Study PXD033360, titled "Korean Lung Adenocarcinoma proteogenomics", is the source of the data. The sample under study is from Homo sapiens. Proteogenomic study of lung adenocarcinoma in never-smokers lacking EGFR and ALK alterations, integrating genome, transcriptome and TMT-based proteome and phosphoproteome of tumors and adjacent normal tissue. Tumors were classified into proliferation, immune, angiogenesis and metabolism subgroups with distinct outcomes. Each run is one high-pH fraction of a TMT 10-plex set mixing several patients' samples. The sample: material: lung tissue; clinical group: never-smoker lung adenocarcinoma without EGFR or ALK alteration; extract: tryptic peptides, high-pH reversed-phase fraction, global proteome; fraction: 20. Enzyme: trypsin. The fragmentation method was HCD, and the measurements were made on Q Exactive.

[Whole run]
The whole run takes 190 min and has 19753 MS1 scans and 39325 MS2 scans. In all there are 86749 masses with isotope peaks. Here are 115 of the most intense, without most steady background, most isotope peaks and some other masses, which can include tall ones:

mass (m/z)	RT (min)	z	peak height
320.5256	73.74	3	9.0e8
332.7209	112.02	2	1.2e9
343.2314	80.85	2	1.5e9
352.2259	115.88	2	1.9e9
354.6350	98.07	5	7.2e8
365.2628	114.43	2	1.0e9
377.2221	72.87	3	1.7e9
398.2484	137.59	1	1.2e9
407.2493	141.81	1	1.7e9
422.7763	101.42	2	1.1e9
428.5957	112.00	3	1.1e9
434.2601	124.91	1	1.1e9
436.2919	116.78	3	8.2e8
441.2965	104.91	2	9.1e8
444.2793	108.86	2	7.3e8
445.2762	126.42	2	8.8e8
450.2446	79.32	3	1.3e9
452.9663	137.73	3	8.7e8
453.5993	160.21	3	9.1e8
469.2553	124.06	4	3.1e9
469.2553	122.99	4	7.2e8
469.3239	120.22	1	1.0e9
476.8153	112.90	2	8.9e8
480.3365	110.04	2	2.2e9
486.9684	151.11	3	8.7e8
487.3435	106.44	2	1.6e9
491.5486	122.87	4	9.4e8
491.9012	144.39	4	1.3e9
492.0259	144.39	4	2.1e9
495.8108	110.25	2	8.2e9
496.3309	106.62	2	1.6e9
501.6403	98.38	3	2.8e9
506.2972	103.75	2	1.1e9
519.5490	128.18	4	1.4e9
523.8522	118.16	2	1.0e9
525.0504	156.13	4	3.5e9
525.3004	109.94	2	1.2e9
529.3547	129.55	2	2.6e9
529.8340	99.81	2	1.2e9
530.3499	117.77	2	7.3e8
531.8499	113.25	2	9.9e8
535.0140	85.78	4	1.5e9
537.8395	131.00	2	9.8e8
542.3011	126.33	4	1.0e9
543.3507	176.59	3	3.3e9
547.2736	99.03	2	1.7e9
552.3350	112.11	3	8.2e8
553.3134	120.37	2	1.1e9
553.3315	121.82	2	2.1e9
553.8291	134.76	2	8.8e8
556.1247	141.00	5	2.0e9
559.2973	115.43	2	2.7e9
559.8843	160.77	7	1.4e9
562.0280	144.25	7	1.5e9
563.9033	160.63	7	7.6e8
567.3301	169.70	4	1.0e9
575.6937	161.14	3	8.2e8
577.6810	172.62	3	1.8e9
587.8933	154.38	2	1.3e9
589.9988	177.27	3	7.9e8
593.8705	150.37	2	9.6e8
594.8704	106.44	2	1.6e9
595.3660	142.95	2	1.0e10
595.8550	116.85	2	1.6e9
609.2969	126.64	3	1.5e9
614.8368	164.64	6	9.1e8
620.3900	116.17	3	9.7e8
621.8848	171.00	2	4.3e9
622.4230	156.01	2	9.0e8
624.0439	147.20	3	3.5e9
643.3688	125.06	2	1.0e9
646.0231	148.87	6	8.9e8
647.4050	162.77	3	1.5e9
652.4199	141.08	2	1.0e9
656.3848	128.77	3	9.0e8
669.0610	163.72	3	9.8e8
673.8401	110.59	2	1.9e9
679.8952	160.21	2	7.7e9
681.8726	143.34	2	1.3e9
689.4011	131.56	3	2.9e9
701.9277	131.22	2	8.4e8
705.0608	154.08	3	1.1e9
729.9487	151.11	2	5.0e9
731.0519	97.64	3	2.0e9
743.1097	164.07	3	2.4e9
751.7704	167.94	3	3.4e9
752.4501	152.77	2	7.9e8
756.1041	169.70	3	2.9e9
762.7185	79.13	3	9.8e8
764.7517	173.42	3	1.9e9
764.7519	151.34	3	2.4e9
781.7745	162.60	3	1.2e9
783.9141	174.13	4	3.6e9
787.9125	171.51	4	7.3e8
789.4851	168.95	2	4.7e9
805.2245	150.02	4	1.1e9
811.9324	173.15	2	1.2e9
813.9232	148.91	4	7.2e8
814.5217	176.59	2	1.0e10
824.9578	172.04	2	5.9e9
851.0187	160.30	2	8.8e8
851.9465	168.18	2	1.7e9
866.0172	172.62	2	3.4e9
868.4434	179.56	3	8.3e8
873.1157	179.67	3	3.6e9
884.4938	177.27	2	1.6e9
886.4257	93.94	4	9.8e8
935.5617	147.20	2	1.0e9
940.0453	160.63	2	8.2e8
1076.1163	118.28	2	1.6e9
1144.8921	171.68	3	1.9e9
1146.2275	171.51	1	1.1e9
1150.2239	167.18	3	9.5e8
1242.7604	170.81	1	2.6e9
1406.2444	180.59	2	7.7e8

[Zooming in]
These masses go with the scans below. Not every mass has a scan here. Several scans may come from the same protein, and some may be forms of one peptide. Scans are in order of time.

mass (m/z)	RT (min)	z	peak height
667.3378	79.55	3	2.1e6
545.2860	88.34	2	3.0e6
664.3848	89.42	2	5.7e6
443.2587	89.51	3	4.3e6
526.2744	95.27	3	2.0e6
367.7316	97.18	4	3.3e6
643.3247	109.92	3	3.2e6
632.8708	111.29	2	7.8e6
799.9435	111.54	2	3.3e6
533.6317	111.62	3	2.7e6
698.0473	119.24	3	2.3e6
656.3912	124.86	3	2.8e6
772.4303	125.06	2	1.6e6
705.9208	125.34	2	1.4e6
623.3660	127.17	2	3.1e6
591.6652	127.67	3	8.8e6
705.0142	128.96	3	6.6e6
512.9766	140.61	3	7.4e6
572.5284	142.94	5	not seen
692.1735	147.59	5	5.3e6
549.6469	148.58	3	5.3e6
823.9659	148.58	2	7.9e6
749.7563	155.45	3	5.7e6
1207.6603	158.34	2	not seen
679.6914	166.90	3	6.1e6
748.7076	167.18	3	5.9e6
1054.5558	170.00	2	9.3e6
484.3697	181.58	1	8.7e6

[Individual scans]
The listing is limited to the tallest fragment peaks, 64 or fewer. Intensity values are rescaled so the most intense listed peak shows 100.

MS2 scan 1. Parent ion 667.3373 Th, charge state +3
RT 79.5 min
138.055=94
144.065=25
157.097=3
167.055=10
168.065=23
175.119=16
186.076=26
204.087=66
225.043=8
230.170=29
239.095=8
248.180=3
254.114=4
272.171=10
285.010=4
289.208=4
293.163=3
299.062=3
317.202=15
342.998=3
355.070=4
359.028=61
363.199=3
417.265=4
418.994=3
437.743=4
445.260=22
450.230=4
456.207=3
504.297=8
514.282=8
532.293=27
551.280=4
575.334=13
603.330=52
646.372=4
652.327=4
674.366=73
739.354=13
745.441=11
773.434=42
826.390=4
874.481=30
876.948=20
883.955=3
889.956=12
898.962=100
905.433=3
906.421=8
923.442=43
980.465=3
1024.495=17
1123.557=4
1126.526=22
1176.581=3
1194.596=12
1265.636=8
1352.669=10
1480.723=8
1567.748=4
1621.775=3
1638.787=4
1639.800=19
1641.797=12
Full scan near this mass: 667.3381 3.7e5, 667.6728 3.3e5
ID: (tmt)-SQSAAVTPSSTTSSTR plus O-linked sugar of composition HexNAc1 (+203.079 Da), site not determined
Posterior probability: 90%
From: Proteasomal ubiquitin receptor ADRM1 (ADRM1, Q16186)
Matched peaks: 175.119 y1+, 363.199 y3+, 450.230 y4+, 551.280 y5+, 652.327 y6+, 739.354 y7+, 826.390 y8+, 923.442 y9+, 1024.495 y10+, 1123.557 y11+, 1194.596 y12+, 1265.636 y13+, 1352.669 y14+, 1480.723 y15+, 317.202 b1+, 445.260 b2+, 532.293 b3+, 603.330 b4+, 674.366 b5+, 773.434 b6+, 874.481 b7+, 905.433 y9-H2O+, 906.421 y9-NH3+, 1176.581 y12-H2O+, 514.282 b3-H2O+, 289.208 a1+, 417.265 a2+, 504.297 a3+, 575.334 a4+, 646.372 a5+, 745.441 a6+, 138.055 oxonium HexNAc fragment, 144.065 oxonium HexNAc fragment, 168.065 oxonium HexNAc-2H2O, 186.076 oxonium HexNAc-H2O, 204.087 oxonium HexNAc, 898.962 Y0++, 230.170 intact tag

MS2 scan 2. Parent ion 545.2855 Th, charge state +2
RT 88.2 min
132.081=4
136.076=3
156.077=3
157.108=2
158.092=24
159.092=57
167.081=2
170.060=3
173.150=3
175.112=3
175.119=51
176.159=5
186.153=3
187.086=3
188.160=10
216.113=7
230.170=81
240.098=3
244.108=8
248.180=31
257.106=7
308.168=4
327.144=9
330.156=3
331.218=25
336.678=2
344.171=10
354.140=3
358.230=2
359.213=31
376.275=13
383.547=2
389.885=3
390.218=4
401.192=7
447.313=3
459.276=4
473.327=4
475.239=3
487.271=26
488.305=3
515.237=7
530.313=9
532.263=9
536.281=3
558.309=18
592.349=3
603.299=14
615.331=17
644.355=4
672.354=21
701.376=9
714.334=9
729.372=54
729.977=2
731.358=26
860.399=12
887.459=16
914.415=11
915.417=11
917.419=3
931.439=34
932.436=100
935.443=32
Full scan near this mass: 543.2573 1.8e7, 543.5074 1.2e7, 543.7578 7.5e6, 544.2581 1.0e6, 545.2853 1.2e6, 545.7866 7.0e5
ID: (tmt)-EQAGGGWR
Posterior probability: 99%
From: Lipolysis-stimulated lipoprotein receptor (LSR, Q86X29)
Matched peaks: 175.119 y1+, 475.239 y4+, 532.263 y5+, 603.299 y6+, 731.358 y7+, 359.213 b1+, 487.271 b2+, 558.309 b3+, 615.331 b4+, 672.354 b5+, 729.372 b6+, 157.108 y1-H2O+, 158.092 y1-NH3+, 344.171 y2-NH3+, 401.192 y3-NH3+, 515.237 y5-NH3+, 714.334 y7-NH3+, 331.218 a1+, 459.276 a2+, 530.313 a3+, 644.355 a5+, 701.376 a6+, 536.281 p-H2O++, 216.113 int. GW-CO, 244.108 int. GW, 159.092 W immonium, 230.170 intact tag

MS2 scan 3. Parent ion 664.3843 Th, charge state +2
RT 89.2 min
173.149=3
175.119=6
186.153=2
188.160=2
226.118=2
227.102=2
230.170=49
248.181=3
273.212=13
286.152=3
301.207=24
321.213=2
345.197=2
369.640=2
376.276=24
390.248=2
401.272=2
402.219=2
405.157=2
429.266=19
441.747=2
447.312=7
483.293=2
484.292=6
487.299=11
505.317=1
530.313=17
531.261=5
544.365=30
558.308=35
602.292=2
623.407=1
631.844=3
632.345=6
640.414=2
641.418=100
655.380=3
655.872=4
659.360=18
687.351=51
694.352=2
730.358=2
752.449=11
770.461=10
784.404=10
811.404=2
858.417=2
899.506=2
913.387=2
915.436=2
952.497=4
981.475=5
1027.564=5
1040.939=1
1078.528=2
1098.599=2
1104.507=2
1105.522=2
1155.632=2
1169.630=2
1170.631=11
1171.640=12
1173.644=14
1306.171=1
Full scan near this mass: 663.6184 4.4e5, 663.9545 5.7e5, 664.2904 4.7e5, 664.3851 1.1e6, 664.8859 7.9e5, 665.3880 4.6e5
ID: (tmt)-AQEEPPAK(tmt)
Posterior probability: 99%
From: Apoptotic chromatin condensation inducer in the nucleus (ACIN1, Q9UKV3)
Matched peaks: 376.276 y1+, 447.312 y2+, 544.365 y3+, 641.418 y4+, 321.213 y4++, 770.461 y5+, 899.506 y6+, 1027.564 y7+, 301.207 b1+, 429.266 b2+, 558.308 b3+, 687.351 b4+, 784.404 b5+, 952.497 b7+, 623.407 y4-H2O+, 752.449 y5-H2O+, 273.212 a1+, 401.272 a2+, 530.313 a3+, 659.360 a4+, 655.380 p-H2O++, 655.872 p-NH3++, 227.102 int. EP, 230.170 intact tag

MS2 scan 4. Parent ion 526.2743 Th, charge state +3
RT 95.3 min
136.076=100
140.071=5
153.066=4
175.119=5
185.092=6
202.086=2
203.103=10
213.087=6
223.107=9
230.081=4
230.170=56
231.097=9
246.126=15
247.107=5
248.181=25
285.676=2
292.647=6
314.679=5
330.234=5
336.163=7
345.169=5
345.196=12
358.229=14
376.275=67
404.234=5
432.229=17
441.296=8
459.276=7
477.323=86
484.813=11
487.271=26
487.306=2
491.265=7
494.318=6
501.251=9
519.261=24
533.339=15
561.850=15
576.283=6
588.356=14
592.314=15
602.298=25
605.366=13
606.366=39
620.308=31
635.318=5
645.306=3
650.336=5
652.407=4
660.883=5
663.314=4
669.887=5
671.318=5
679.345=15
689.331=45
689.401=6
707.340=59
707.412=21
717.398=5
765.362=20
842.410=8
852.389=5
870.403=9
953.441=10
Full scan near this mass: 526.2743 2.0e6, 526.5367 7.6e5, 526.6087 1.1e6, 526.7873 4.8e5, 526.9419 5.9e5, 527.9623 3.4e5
ID: (tmt)-DSSTSYTETK(tmt)
Posterior probability: 99%
From: Apoptotic chromatin condensation inducer in the nucleus (ACIN1, Q9UKV3)
Matched peaks: 376.275 y1+, 477.323 y2+, 606.366 y3+, 707.412 y4+, 345.196 b1+, 432.229 b2+, 519.261 b3+, 620.308 b4+, 707.340 b5+, 870.403 b6+, 588.356 y3-H2O+, 689.401 y4-H2O+, 501.251 b3-H2O+, 602.298 b4-H2O+, 689.331 b5-H2O+, 852.389 b6-H2O+, 953.441 b7-H2O+, 404.234 a2+, 491.265 a3+, 592.314 a4+, 679.345 a5+, 842.410 a6+, 203.103 int. TE-CO, 213.087 int. TE-H2O, 231.097 int. TE, 136.076 Y immonium, 230.170 intact tag

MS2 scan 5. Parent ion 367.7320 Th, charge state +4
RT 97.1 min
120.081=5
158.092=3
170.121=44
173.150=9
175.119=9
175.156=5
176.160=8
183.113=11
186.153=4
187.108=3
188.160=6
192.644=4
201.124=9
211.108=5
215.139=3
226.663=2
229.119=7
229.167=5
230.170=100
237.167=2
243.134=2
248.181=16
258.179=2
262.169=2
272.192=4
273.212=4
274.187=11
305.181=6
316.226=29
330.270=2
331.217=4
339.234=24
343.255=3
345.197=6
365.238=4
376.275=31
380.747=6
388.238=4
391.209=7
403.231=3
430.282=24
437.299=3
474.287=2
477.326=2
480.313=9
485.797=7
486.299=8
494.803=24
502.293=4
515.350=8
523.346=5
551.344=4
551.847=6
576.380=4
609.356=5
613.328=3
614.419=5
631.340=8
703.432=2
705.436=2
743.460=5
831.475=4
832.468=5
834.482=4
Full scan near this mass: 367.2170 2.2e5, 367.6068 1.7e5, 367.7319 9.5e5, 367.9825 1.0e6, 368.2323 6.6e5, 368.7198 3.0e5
ID: (tmt)-HIEVEVRK(tmt)
Posterior probability: 99%
From: Nucleolar protein 11 (NOL11, Q9H8H0)
Matched peaks: 376.275 y1+, 316.226 y3++, 380.747 y4++, 430.282 y5++, 494.803 y6++, 551.344 y7++, 480.313 b2+, 609.356 b3+, 305.181 b3++, 515.350 y2-NH3+, 258.179 y2-NH3++, 614.419 y3-NH3+, 743.460 y4-NH3+, 485.797 y6-H2O++, 339.234 a1+, 230.170 intact tag, 486.299 y6-H2O++ isotope

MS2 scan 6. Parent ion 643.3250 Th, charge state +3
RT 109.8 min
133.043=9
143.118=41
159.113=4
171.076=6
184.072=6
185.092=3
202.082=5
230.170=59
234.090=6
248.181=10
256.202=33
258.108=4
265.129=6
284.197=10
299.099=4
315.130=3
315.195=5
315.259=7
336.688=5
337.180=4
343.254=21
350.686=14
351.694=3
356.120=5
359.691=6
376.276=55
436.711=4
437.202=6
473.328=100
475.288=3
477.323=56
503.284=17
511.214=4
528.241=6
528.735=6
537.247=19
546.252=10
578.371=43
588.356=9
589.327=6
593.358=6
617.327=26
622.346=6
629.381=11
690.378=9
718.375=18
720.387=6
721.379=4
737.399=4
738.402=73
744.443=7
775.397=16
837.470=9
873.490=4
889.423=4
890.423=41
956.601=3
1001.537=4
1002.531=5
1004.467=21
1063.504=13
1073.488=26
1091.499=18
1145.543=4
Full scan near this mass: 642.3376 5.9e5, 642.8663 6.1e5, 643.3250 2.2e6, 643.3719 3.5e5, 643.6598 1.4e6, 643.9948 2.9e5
ID: (tmt)-LC(cam)NTGDNSVC(cam)TTK(tmt)
Posterior probability: 99%
From: Plasma kallikrein (KLKB1, P03952)
Matched peaks: 376.276 y1+, 477.323 y2+, 578.371 y3+, 738.402 y4+, 837.470 y5+, 343.254 b1+, 503.284 b2+, 617.327 b3+, 718.375 b4+, 775.397 b5+, 890.423 b6+, 1004.467 b7+, 1091.499 b8+, 720.387 y4-H2O+, 721.379 y4-NH3+, 1073.488 b8-H2O+, 315.259 a1+, 475.288 a2+, 589.327 a3+, 690.378 a4+, 1063.504 a8+, 184.072 int. NS-H2O, 202.082 int. NS, 133.043 C(cam) immonium, 230.170 intact tag

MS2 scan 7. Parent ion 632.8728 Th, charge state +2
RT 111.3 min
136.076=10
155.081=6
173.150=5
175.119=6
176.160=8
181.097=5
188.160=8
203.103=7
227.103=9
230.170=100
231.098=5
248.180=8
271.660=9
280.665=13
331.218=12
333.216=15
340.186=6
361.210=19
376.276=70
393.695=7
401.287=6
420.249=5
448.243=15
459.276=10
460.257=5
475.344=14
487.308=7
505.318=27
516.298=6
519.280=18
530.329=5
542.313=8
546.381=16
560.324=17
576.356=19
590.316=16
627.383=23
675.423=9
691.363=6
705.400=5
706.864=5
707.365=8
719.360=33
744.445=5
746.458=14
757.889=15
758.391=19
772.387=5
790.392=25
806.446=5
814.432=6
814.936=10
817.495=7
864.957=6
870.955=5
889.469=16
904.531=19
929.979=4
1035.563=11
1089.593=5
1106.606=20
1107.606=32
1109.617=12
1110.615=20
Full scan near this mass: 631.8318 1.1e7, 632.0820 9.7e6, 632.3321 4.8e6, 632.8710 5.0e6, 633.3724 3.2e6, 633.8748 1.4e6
ID: (tmt)-MSAAEAVK(tmt)
Posterior probability: 99%
From: Desmoplakin (DSP, P15924)
Matched peaks: 376.276 y1+, 475.344 y2+, 546.381 y3+, 675.423 y4+, 746.458 y5+, 817.495 y6+, 904.531 y7+, 361.210 b1+, 448.243 b2+, 519.280 b3+, 590.316 b4+, 719.360 b5+, 790.392 b6+, 889.469 b7+, 772.387 b6-H2O+, 333.216 a1+, 420.249 a2+, 691.363 a5+, 230.170 intact tag

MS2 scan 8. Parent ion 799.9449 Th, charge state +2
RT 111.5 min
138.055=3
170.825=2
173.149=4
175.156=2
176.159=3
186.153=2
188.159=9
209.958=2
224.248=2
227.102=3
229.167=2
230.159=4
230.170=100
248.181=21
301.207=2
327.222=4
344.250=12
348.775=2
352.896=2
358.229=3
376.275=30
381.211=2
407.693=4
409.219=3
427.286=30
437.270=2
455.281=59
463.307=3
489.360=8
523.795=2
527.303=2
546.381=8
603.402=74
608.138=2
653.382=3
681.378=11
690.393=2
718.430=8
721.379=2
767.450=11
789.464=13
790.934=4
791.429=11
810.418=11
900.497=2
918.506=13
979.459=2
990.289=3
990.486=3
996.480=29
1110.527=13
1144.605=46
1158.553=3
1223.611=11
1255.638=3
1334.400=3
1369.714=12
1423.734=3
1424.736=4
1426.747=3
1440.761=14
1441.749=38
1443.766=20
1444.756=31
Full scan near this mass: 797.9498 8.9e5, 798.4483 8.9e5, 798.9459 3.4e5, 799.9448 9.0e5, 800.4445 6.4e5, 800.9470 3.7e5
ID: (tmt)-PQPEEADGGLK(tmt)
Posterior probability: 99%
From: F-actin-capping protein subunit alpha-1 (CAPZA1, P52907)
Matched peaks: 376.275 y1+, 489.360 y2+, 546.381 y3+, 603.402 y4+, 718.430 y5+, 789.464 y6+, 918.506 y7+, 1144.605 y9+, 327.222 b1+, 455.281 b2+, 681.378 b4+, 810.418 b5+, 996.480 b7+, 1110.527 b9+, 1223.611 b10+, 900.497 y7-H2O+, 1255.638 y10-NH3+, 437.270 b2-H2O+, 979.459 b7-NH3+, 427.286 a2+, 653.382 a4+, 790.934 p-H2O++, 791.429 p-NH3++, 227.102 int. PE, 230.170 intact tag

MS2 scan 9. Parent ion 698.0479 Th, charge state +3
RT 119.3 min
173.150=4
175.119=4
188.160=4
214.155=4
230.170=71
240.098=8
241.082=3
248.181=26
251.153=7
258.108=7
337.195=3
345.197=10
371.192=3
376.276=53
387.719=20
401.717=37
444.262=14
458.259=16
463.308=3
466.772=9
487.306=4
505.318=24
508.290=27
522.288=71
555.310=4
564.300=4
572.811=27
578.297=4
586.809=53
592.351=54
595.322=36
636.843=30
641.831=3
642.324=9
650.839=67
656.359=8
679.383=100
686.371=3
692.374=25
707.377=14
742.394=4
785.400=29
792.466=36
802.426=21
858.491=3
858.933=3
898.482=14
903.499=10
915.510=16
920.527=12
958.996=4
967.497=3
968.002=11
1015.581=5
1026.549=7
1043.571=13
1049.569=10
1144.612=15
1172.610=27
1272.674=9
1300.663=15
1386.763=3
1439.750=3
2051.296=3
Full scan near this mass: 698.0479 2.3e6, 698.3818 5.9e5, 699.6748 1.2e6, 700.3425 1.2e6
ID: (tmt)-DRATELQEQLSSEK(tmt)
Posterior probability: 99%
From: A-kinase anchor protein 9 (AKAP9, Q99996)
Matched peaks: 376.276 y1+, 505.318 y2+, 592.351 y3+, 679.383 y4+, 792.466 y5+, 920.527 y6+, 1049.569 y7+, 345.197 b1+, 251.153 b2++, 337.195 b4++, 802.426 b5+, 401.717 b5++, 915.510 b6+, 458.259 b6++, 1043.571 b7+, 522.288 b7++, 1172.610 b8+, 586.809 b8++, 1300.663 b9+, 650.839 b9++, 707.377 b10++, 858.933 b13++, 487.306 y2-H2O+, 903.499 y6-NH3+, 555.310 b3-NH3+, 656.359 b4-NH3+, 785.400 b5-NH3+, 898.482 b6-NH3+, 1026.549 b7-NH3+, 578.297 b8-NH3++, 641.831 b9-H2O++, 642.324 b9-NH3++, 1144.612 a8+, 1272.674 a9+, 692.374 p-NH3+++, 240.098 int. QE-H2O, 258.108 int. QE, 371.192 int. ELQ, 230.170 intact tag

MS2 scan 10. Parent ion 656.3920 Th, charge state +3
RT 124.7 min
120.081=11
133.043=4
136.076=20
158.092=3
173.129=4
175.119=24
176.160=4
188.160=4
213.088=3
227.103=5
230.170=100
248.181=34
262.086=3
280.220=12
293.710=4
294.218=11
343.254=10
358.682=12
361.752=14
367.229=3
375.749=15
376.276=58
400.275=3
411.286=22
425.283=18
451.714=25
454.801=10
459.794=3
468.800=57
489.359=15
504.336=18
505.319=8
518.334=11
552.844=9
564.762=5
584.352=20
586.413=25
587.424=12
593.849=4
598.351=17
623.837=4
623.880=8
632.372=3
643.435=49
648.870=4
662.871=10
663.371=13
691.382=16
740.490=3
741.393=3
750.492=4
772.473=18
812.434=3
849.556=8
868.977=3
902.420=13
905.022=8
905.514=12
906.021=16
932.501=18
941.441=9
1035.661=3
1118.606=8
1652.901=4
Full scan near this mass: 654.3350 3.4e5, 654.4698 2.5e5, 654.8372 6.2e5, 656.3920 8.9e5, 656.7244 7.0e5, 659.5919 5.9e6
ID: (tmt)-K(tmt)YVSVC(cam)EGPLK(tmt)
Posterior probability: 99%
From: RAB7A-interacting MON1-CCZ1 complex subunit 1 (RIMOC1, A6NDU8)
Matched peaks: 376.276 y1+, 489.359 y2+, 586.413 y3+, 293.710 y3++, 643.435 y4+, 772.473 y5+, 932.501 y6+, 1118.606 y8+, 587.424 b1+, 294.218 b1++, 750.492 b2+, 375.749 b2++, 849.556 b3+, 425.283 b3++, 468.800 b4++, 1035.661 b5+, 518.334 b5++, 598.351 b6++, 662.871 b7++, 691.382 b8++, 459.794 b4-H2O++, 133.043 C(cam) immonium, 136.076 Y immonium, 230.170 intact tag, 663.371 b7++ isotope

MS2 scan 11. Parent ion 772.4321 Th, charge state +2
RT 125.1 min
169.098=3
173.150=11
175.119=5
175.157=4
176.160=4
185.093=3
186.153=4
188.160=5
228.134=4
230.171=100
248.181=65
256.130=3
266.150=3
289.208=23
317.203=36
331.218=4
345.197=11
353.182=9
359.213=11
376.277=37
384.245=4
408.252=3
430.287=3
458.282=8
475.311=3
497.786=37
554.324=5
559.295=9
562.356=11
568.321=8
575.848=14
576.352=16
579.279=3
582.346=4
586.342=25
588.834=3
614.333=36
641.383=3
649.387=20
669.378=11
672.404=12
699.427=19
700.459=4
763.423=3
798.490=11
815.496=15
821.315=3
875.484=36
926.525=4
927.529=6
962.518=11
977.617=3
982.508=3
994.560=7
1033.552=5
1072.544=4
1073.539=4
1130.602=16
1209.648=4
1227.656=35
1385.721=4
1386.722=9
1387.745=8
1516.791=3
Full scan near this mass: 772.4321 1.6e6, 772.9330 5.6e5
ID: (tmt)-SPPASPESWK(tmt)
Posterior probability: 99%
From: Chromosome alignment-maintaining phosphoprotein 1 (CHAMP1, Q96JM3)
Matched peaks: 376.277 y1+, 562.356 y2+, 649.387 y3+, 875.484 y5+, 962.518 y6+, 1033.552 y7+, 1130.602 y8+, 1227.656 y9+, 614.333 y9++, 317.203 b1+, 582.346 b4+, 669.378 b5+, 982.508 b8+, 1209.648 y9-H2O+, 289.208 a1+, 641.383 a5+, 763.423 p-H2O++, 256.130 int. PAS, 266.150 int. PPA, 353.182 int. PPAS, 579.279 int. PPASPE, 230.171 intact tag

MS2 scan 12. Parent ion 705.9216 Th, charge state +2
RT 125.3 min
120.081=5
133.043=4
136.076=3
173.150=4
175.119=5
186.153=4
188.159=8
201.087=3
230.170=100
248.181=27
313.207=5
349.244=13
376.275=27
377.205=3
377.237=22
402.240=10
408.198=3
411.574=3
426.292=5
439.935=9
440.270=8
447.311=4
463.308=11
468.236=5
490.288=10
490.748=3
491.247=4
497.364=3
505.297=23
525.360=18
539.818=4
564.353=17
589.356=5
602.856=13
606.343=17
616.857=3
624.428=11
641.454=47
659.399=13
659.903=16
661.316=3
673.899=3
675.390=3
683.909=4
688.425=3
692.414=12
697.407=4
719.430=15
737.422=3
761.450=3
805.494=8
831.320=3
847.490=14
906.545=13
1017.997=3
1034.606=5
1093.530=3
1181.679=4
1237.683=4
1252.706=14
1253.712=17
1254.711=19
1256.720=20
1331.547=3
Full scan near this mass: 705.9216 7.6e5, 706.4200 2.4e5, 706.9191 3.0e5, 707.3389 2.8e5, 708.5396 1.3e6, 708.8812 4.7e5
ID: (tmt)-FQTLQTSK(tmt)
Posterior probability: 99%
From: Nucleolar protein 11 (NOL11, Q9H8H0)
Matched peaks: 376.275 y1+, 463.308 y2+, 564.353 y3+, 692.414 y4+, 805.494 y5+, 906.545 y6+, 1034.606 y7+, 377.237 b1+, 505.297 b2+, 606.343 b3+, 719.430 b4+, 847.490 b5+, 675.390 y4-NH3+, 349.244 a1+, 697.407 p-NH3++, 120.081 F immonium, 230.170 intact tag

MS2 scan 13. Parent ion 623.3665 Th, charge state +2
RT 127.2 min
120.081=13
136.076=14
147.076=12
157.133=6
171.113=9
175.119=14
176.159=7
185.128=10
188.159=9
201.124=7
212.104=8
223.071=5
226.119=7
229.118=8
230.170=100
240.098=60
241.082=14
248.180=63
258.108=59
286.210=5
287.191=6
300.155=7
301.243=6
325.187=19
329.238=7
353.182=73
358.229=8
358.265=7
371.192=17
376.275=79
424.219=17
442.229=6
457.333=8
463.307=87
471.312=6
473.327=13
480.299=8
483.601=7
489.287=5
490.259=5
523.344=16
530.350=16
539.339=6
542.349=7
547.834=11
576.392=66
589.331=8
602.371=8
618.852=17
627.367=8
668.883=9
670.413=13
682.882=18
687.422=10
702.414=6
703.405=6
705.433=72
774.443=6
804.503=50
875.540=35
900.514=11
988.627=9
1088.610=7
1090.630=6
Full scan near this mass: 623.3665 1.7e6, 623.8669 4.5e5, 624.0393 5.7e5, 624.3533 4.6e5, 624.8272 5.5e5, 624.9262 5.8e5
ID: EQLAVELSK(tmt)
Posterior probability: 99%
From: A-kinase anchor protein 9 (AKAP9, Q99996)
Matched peaks: 376.275 y1+, 463.307 y2+, 576.392 y3+, 705.433 y4+, 804.503 y5+, 875.540 y6+, 988.627 y7+, 258.108 b2+, 371.192 b3+, 442.229 b4+, 358.265 y1-H2O+, 687.422 y4-H2O+, 240.098 b2-H2O+, 241.082 b2-NH3+, 353.182 b3-H2O+, 424.219 b4-H2O+, 157.133 int. LA-CO, 171.113 int. AV, 185.128 int. LA, 201.124 int. LS, 229.118 int. VE, 300.155 int. AVE, 230.170 intact tag

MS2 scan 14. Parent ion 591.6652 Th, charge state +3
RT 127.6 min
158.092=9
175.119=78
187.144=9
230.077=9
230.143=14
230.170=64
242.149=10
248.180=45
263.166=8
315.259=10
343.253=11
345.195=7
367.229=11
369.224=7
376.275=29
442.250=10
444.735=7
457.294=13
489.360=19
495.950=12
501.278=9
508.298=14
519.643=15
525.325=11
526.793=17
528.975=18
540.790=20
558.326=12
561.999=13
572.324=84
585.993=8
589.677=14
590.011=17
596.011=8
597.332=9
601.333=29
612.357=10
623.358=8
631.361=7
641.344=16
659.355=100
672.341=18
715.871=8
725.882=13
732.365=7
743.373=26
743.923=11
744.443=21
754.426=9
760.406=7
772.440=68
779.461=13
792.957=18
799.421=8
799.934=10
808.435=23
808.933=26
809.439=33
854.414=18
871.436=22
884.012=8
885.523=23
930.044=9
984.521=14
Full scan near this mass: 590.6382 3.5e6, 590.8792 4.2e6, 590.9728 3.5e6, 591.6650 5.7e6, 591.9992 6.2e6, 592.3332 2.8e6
ID: (tmt)-LNDSILQATEQRR
Posterior probability: 99%
From: Desmoplakin (DSP, P15924)
Matched peaks: 175.119 y1+, 230.143 y3++, 760.406 y6+, 444.735 y7++, 501.278 y8++, 601.333 y10++, 715.871 y12++, 343.253 b1+, 457.294 b2+, 572.324 b3+, 659.355 b4+, 772.440 b5+, 885.523 b6+, 799.934 b12++, 158.092 y1-NH3+, 442.250 y3-NH3+, 672.341 y5-NH3+, 743.373 y6-NH3+, 871.436 y7-NH3+, 984.521 y8-NH3+, 641.344 b4-H2O+, 754.426 b5-H2O+, 315.259 a1+, 631.361 a4+, 744.443 a5+, 585.993 p-NH3+++, 230.077 int. ND, 242.149 int. LQ, 230.170 intact tag

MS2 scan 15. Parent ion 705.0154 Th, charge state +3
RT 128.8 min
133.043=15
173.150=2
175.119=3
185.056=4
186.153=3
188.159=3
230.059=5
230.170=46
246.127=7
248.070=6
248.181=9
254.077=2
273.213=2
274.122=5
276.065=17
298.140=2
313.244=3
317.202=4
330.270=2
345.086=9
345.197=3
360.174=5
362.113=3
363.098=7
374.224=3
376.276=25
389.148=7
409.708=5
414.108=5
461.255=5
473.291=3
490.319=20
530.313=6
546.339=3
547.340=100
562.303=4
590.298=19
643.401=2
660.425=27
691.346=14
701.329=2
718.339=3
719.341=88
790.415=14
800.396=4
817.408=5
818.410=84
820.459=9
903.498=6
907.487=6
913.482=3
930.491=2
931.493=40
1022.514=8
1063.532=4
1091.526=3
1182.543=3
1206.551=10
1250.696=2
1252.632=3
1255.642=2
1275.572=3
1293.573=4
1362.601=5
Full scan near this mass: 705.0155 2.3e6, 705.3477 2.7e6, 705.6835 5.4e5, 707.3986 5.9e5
ID: (tmt)-SGSEEVLC(cam)DSC(cam)IGNK(tmt)
Posterior probability: 99%
From: Tripartite motif-containing protein 29 (TRIM29, Q14134)
Matched peaks: 376.276 y1+, 490.319 y2+, 547.340 y3+, 660.425 y4+, 820.459 y5+, 907.487 y6+, 1022.514 y7+, 1182.543 y8+, 317.202 b1+, 374.224 b2+, 461.255 b3+, 590.298 b4+, 719.341 b5+, 818.410 b6+, 931.493 b7+, 1091.526 b8+, 1206.551 b9+, 1293.573 b10+, 473.291 y2-NH3+, 530.313 y3-NH3+, 643.401 y4-NH3+, 701.329 b5-H2O+, 800.396 b6-H2O+, 913.482 b7-H2O+, 1275.572 b10-H2O+, 562.303 a4+, 691.346 a5+, 790.415 a6+, 903.498 a7+, 1063.532 a8+, 230.059 int. SC(cam)-H2O, 246.127 int. LC(cam)-CO, 248.070 int. SC(cam), 274.122 int. LC(cam), 276.065 int. C(cam)D, 345.086 int. C(cam)DS-H2O, 363.098 int. C(cam)DS, 389.148 int. LC(cam)D, 133.043 C(cam) immonium, 230.170 intact tag

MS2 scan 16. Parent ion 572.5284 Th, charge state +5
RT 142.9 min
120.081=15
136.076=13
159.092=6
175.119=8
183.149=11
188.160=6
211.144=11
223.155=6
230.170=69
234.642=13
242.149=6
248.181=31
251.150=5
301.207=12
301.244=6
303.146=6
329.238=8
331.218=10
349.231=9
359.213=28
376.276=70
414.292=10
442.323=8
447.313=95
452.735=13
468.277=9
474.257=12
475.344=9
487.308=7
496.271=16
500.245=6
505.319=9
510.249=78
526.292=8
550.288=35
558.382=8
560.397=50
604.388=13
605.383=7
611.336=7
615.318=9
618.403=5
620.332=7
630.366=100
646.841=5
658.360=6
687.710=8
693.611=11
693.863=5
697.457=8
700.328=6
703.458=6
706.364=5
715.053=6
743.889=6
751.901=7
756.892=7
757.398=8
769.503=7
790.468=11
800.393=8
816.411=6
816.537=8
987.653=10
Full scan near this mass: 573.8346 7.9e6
ID: (tmt)-ALTDYRAELRDDPIISTHLAK(tmt) at M+2
Posterior probability: 90%
From: 26S proteasome non-ATPase regulatory subunit 11 (PSMD11, O00231)
Matched peaks: 376.276 y1+, 447.313 y2+, 560.397 y3+, 697.457 y4+, 349.231 y4++, 301.207 b1+, 414.292 b2+, 630.366 b4+, 550.288 b12+++, 620.332 b14+++, 816.411 b12-NH3++, 183.149 int. PI-CO, 211.144 int. PI, 223.155 int. HL-CO, 251.150 int. HL, 500.245 int. LRDD, 136.076 Y immonium, 230.170 intact tag

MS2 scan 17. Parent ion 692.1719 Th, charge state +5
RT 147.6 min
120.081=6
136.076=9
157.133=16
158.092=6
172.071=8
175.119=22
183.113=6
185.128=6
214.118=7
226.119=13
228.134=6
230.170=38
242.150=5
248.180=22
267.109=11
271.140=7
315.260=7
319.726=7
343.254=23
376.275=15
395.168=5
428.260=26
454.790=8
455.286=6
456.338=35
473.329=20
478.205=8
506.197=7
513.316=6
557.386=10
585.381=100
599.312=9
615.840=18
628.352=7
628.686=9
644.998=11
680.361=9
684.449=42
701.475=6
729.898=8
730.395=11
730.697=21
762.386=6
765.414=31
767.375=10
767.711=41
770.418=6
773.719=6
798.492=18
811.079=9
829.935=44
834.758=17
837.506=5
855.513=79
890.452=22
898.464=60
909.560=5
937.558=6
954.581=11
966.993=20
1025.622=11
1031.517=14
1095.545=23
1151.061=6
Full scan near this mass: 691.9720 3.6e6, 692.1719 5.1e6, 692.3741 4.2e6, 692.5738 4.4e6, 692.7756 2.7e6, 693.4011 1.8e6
ID: (tmt)-LLEVNGVALQGAEHHEAVEALRGAGTAVQMR at M+1
Posterior probability: 90%
Competing matches: (tmt)-LLEVNGVALQ(deam)GAEHHEAVEALRGAGTAVQMR - 10%
From: Protein scribble homolog (SCRIB, Q14160)
Matched peaks (top candidate): 175.119 y1+, 762.386 y7+, 890.452 y9+, 615.840 y12++, 680.361 y13++, 729.898 y14++, 765.414 y15++, 829.935 y16++, 898.464 y17++, 599.312 y17+++, 966.993 y18++, 644.998 y18+++, 1031.517 y19++, 1095.545 y21++, 730.697 y21+++, 811.079 y23+++, 834.758 y24+++, 343.254 b1+, 456.338 b2+, 585.381 b3+, 684.449 b4+, 798.492 b5+, 855.513 b6+, 954.581 b7+, 1025.622 b8+, 158.092 y1-NH3+, 1151.061 y22-NH3++, 837.506 b6-H2O+, 937.558 b7-NH3+, 315.260 a1+, 557.386 a3+, 157.133 int. AL-CO, 172.071 int. NG, 185.128 int. AL, 214.118 int. VN, 228.134 int. VQ, 242.150 int. LQ, 267.109 int. EH, 271.140 int. VNG, 395.168 int. GAEH, 230.170 intact tag, 730.395 y14++ isotope

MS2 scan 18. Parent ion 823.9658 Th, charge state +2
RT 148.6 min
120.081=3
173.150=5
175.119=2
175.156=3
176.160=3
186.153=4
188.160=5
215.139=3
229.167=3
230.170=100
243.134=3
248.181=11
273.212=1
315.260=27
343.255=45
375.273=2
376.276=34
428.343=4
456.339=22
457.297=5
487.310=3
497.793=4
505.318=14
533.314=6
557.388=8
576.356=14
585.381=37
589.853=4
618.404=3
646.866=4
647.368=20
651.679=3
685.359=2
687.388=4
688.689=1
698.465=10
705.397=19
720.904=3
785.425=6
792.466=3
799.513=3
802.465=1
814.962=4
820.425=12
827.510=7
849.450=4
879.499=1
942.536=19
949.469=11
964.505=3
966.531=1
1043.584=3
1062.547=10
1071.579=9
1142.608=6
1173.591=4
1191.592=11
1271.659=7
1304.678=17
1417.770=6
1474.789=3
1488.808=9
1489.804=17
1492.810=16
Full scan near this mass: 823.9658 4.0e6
ID: (tmt)-IIEIEDEAEK(tmt)
Posterior probability: 99%
From: Tripartite motif-containing protein 29 (TRIM29, Q14134)
Matched peaks: 376.276 y1+, 505.318 y2+, 576.356 y3+, 705.397 y4+, 820.425 y5+, 949.469 y6+, 1062.547 y7+, 1191.592 y8+, 1304.678 y9+, 343.255 b1+, 456.339 b2+, 585.381 b3+, 698.465 b4+, 827.510 b5+, 942.536 b6+, 1071.579 b7+, 1142.608 b8+, 1271.659 b9+, 487.310 y2-H2O+, 687.388 y4-H2O+, 1173.591 y8-H2O+, 315.260 a1+, 428.343 a2+, 557.388 a3+, 799.513 a5+, 1043.584 a7+, 814.962 p-H2O++, 215.139 int. IE-CO, 243.134 int. IE, 230.170 intact tag

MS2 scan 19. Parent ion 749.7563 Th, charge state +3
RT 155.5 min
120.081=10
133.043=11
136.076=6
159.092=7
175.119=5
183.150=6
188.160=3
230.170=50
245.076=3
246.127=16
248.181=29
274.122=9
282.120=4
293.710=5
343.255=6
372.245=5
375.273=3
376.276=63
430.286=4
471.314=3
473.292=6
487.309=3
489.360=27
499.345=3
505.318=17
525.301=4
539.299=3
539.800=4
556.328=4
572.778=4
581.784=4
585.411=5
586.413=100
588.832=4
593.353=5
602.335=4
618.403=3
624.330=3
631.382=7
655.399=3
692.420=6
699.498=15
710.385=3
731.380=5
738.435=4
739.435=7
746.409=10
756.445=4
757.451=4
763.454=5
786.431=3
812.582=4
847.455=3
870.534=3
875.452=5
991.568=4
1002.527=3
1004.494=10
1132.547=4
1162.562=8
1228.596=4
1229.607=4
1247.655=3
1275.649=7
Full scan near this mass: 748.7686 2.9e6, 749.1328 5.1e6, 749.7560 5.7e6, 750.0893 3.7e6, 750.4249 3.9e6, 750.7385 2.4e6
ID: C(cam)IK(tmt)DEETGLC(cam)LLPLK(tmt)
Posterior probability: 99%
From: Desmoplakin (DSP, P15924)
Matched peaks: 376.276 y1+, 489.360 y2+, 586.413 y3+, 293.710 y3++, 699.498 y4+, 812.582 y5+, 274.122 b2+, 631.382 b3+, 746.409 b4+, 875.452 b5+, 1004.494 b6+, 1162.562 b8+, 581.784 b8++, 1275.649 b9+, 572.778 b8-H2O++, 133.043 a1+, 246.127 a2+, 847.455 a5+, 1247.655 a9+, 245.076 int. DE, 473.292 int. K(tmt)D, 602.335 int. K(tmt)DE, 731.380 int. K(tmt)DEE, 230.170 intact tag

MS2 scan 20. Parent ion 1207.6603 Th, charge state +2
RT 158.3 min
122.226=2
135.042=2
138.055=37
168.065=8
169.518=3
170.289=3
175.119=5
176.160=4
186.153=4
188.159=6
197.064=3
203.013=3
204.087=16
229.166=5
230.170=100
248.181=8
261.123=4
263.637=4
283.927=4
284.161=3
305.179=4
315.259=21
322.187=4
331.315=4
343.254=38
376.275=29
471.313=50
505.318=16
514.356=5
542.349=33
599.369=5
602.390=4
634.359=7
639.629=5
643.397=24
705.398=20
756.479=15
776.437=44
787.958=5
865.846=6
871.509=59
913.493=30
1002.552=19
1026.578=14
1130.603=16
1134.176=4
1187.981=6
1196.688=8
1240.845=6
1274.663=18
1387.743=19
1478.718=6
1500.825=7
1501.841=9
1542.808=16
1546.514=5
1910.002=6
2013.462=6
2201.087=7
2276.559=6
ID: (tmt)-LQATLDMQSGIIHAAEEK(tmt) at M+1
Posterior probability: 99%
From: 26S proteasome non-ATPase regulatory subunit 11 (PSMD11, O00231)
Matched peaks: 376.275 y1+, 505.318 y2+, 634.359 y3+, 705.398 y4+, 776.437 y5+, 913.493 y6+, 1026.578 y7+, 1196.688 y9+, 1542.808 y12+, 343.254 b1+, 471.313 b2+, 542.349 b3+, 643.397 b4+, 756.479 b5+, 871.509 b6+, 1002.552 b7+, 1130.603 b8+, 1274.663 b10+, 1387.743 b11+, 1500.825 b12+, 315.259 a1+, 514.356 a3+, 322.187 int. IHA, 230.170 intact tag, 1501.841 b12+ isotope

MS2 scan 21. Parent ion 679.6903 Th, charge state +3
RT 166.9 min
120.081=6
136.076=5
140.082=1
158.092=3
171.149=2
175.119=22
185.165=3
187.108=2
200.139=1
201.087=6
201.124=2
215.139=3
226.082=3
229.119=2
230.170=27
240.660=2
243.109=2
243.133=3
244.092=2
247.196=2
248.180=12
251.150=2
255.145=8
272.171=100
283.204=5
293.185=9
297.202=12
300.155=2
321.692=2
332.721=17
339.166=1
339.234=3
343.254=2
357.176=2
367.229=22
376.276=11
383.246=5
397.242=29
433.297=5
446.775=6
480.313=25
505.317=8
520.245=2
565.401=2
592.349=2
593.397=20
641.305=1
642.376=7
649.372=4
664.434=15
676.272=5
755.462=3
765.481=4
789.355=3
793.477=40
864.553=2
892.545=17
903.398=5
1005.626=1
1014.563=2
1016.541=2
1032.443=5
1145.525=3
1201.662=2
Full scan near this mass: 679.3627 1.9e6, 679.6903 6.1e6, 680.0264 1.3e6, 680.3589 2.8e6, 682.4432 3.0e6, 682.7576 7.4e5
ID: (tmt)-HLLAEVIENLEC(cam)DPR
Posterior probability: 99%
From: m7GpppX diphosphatase (DCPS, Q96C86)
Matched peaks: 175.119 y1+, 272.171 y2+, 676.272 y5+, 789.355 y6+, 903.398 y7+, 1032.443 y8+, 1145.525 y9+, 367.229 b1+, 480.313 b2+, 240.660 b2++, 593.397 b3+, 297.202 b3++, 664.434 b4+, 332.721 b4++, 793.477 b5+, 397.242 b5++, 892.545 b6+, 446.775 b6++, 1005.626 b7+, 158.092 y1-NH3+, 255.145 y2-NH3+, 339.234 a1+, 565.401 a3+, 765.481 a5+, 864.553 a6+, 201.087 int. AE, 201.124 int. EV-CO, 215.139 int. IE-CO, 226.082 int. EN-H2O, 229.119 int. EV, 243.133 int. IE, 244.092 int. EN, 300.155 int. AEV, 339.166 int. IEN-H2O, 357.176 int. IEN, 230.170 intact tag

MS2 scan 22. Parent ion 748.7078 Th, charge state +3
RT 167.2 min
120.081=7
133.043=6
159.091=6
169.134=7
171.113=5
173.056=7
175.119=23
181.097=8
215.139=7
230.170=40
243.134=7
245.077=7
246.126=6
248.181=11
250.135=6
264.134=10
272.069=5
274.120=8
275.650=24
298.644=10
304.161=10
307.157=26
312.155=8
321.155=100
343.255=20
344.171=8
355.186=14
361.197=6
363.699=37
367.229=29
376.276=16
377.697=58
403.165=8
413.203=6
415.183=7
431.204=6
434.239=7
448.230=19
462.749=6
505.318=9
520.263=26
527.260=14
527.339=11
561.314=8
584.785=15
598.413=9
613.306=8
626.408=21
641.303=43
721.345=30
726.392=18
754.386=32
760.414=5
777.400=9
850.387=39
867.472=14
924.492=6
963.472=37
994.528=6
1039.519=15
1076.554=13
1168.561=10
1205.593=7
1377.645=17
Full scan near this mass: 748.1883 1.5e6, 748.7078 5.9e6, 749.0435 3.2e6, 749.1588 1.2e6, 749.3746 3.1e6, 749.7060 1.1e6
ID: (tmt)-HC(cam)NLLGDELLEC(cam)LSWR
Posterior probability: 99%
From: RAB7A-interacting MON1-CCZ1 complex subunit 1 (RIMOC1, A6NDU8)
Matched peaks: 175.119 y1+, 361.197 y2+, 448.230 y3+, 561.314 y4+, 721.345 y5+, 850.387 y6+, 963.472 y7+, 1076.554 y8+, 1205.593 y9+, 1377.645 y11+, 367.229 b1+, 527.260 b2+, 264.134 b2++, 641.303 b3+, 321.155 b3++, 754.386 b4+, 377.697 b4++, 867.472 b5+, 434.239 b5++, 924.492 b6+, 462.749 b6++, 1039.519 b7+, 520.263 b7++, 1168.561 b8+, 584.785 b8++, 344.171 y2-NH3+, 431.204 y3-NH3+, 613.306 a3+, 726.392 a4+, 171.113 int. LG, 173.056 int. GD, 215.139 int. EL-CO, 243.134 int. EL, 245.077 int. DE, 246.126 int. C(cam)L-CO, 274.120 int. C(cam)L, 403.165 int. LEC(cam), 415.183 int. LGDE, 133.043 C(cam) immonium, 159.091 W immonium, 230.170 intact tag

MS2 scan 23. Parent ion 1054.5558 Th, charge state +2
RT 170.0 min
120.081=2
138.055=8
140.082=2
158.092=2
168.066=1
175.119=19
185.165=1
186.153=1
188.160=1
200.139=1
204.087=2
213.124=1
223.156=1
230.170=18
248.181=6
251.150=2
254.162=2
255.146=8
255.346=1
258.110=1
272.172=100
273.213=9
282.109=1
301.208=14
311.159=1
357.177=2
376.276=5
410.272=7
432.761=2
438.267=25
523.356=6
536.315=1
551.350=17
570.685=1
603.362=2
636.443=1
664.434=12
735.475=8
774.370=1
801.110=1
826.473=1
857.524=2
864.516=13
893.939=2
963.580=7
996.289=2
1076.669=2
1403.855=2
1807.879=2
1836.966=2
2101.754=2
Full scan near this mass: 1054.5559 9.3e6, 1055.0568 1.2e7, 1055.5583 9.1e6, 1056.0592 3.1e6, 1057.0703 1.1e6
Relative to scan 21, the neutral mass is about 71.05 Da heavier. The peaks in common include that scan's y1+ and y2+. Moved by the same mass: that scan's b1+ to 438.267 (b2+ here), b2+ to 551.350 (b3+ here), b3+ to 664.434 (b4+ here), b4+ to 735.475 (b5+ here), b5+ to 864.516 (b6+ here).
ID: (tmt)-AHLLAEVIENLEC(cam)DPR
Posterior probability: 99%
From: m7GpppX diphosphatase (DCPS, Q96C86)
Matched peaks: 175.119 y1+, 272.172 y2+, 301.208 b1+, 438.267 b2+, 551.350 b3+, 664.434 b4+, 735.475 b5+, 864.516 b6+, 963.580 b7+, 1076.669 b8+, 603.362 b9++, 158.092 y1-NH3+, 254.162 y2-H2O+, 255.146 y2-NH3+, 273.213 a1+, 410.272 a2+, 523.356 a3+, 636.443 a4+, 223.156 int. HL-CO, 251.150 int. HL, 357.177 int. IEN, 230.170 intact tag

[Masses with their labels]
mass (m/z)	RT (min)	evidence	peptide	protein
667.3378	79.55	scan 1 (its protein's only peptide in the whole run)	(tmt)-SQSAAVTPSSTTSSTR with O-linked sugar of composition HexNAc1 (+203.079 Da) (unlocalised)	ADRM1 (rests on one peptide)
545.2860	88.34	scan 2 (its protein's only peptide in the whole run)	(tmt)-EQAGGGWR	LSR (rests on one peptide)
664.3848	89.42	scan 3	(tmt)-AQEEPPAK(tmt)	ACIN1
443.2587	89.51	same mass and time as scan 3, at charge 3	(tmt)-AQEEPPAK(tmt)	ACIN1
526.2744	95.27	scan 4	(tmt)-DSSTSYTETK(tmt)	ACIN1
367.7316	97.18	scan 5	(tmt)-HIEVEVRK(tmt)	NOL11
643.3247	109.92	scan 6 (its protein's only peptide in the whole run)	(tmt)-LC(cam)NTGDNSVC(cam)TTK(tmt)	KLKB1 (rests on one peptide)
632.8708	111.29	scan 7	(tmt)-MSAAEAVK(tmt)	DSP
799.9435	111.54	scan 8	(tmt)-PQPEEADGGLK(tmt)	CAPZA1
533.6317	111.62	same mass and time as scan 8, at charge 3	(tmt)-PQPEEADGGLK(tmt)	CAPZA1
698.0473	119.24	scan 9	(tmt)-DRATELQEQLSSEK(tmt)	AKAP9
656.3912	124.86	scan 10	(tmt)-K(tmt)YVSVC(cam)EGPLK(tmt)	RIMOC1
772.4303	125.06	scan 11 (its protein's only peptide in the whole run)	(tmt)-SPPASPESWK(tmt)	CHAMP1 (rests on one peptide)
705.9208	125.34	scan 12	(tmt)-FQTLQTSK(tmt)	NOL11
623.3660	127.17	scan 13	EQLAVELSK(tmt)	AKAP9
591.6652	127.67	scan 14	(tmt)-LNDSILQATEQRR	DSP
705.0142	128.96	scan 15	(tmt)-SGSEEVLC(cam)DSC(cam)IGNK(tmt)	TRIM29
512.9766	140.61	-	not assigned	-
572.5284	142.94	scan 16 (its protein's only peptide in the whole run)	(tmt)-ALTDYRAELRDDPIISTHLAK(tmt) at M+2	PSMD11 (rests on one peptide)
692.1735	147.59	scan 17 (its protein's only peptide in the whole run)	(tmt)-LLEVNGVALQGAEHHEAVEALRGAGTAVQMR at M+1	SCRIB (rests on one peptide)
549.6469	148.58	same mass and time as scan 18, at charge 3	(tmt)-IIEIEDEAEK(tmt)	TRIM29
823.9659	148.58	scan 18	(tmt)-IIEIEDEAEK(tmt)	TRIM29
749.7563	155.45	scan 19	C(cam)IK(tmt)DEETGLC(cam)LLPLK(tmt)	DSP
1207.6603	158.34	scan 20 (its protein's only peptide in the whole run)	(tmt)-LQATLDMQSGIIHAAEEK(tmt) at M+1	PSMD11 (rests on one peptide)
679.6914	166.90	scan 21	(tmt)-HLLAEVIENLEC(cam)DPR	DCPS
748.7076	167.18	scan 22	(tmt)-HC(cam)NLLGDELLEC(cam)LSWR	RIMOC1
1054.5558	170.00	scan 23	(tmt)-AHLLAEVIENLEC(cam)DPR	DCPS
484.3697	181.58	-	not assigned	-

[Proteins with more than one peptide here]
- Scans 3 and 4: 2 peptides of Apoptotic chromatin condensation inducer in the nucleus (ACIN1, Q9UKV3). These scans cover residues 663-672 and 1202-1209 of its 1341 residues.
- Scans 5 and 12: 2 peptides of Nucleolar protein 11 (NOL11, Q9H8H0). These scans cover residues 294-301 and 412-419 of its 719 residues.
- Scans 7, 14 and 19: 3 peptides of Desmoplakin (DSP, P15924). These scans cover residues 1256-1268, 2433-2447 and 2707-2714 of its 2871 residues.
- Scans 9 and 13: 2 peptides of A-kinase anchor protein 9 (AKAP9, Q99996). These scans cover residues 1911-1919 and 3145-3158 of its 3907 residues.
- Scans 10 and 22: 2 peptides of RAB7A-interacting MON1-CCZ1 complex subunit 1 (RIMOC1, A6NDU8). These scans cover residues 119-134 and 263-273 of its 294 residues.
- Scans 15 and 18: 2 peptides of Tripartite motif-containing protein 29 (TRIM29, Q14134). These scans cover residues 166-180 and 282-291 of its 588 residues.
- Scans 16 and 20: 2 peptides of 26S proteasome non-ATPase regulatory subunit 11 (PSMD11, O00231). These scans cover residues 206-223 and 305-325 of its 422 residues.
- Scans 21 and 23: 2 peptides of m7GpppX diphosphatase (DCPS, Q96C86). These scans cover residues 295-310 of its 337 residues.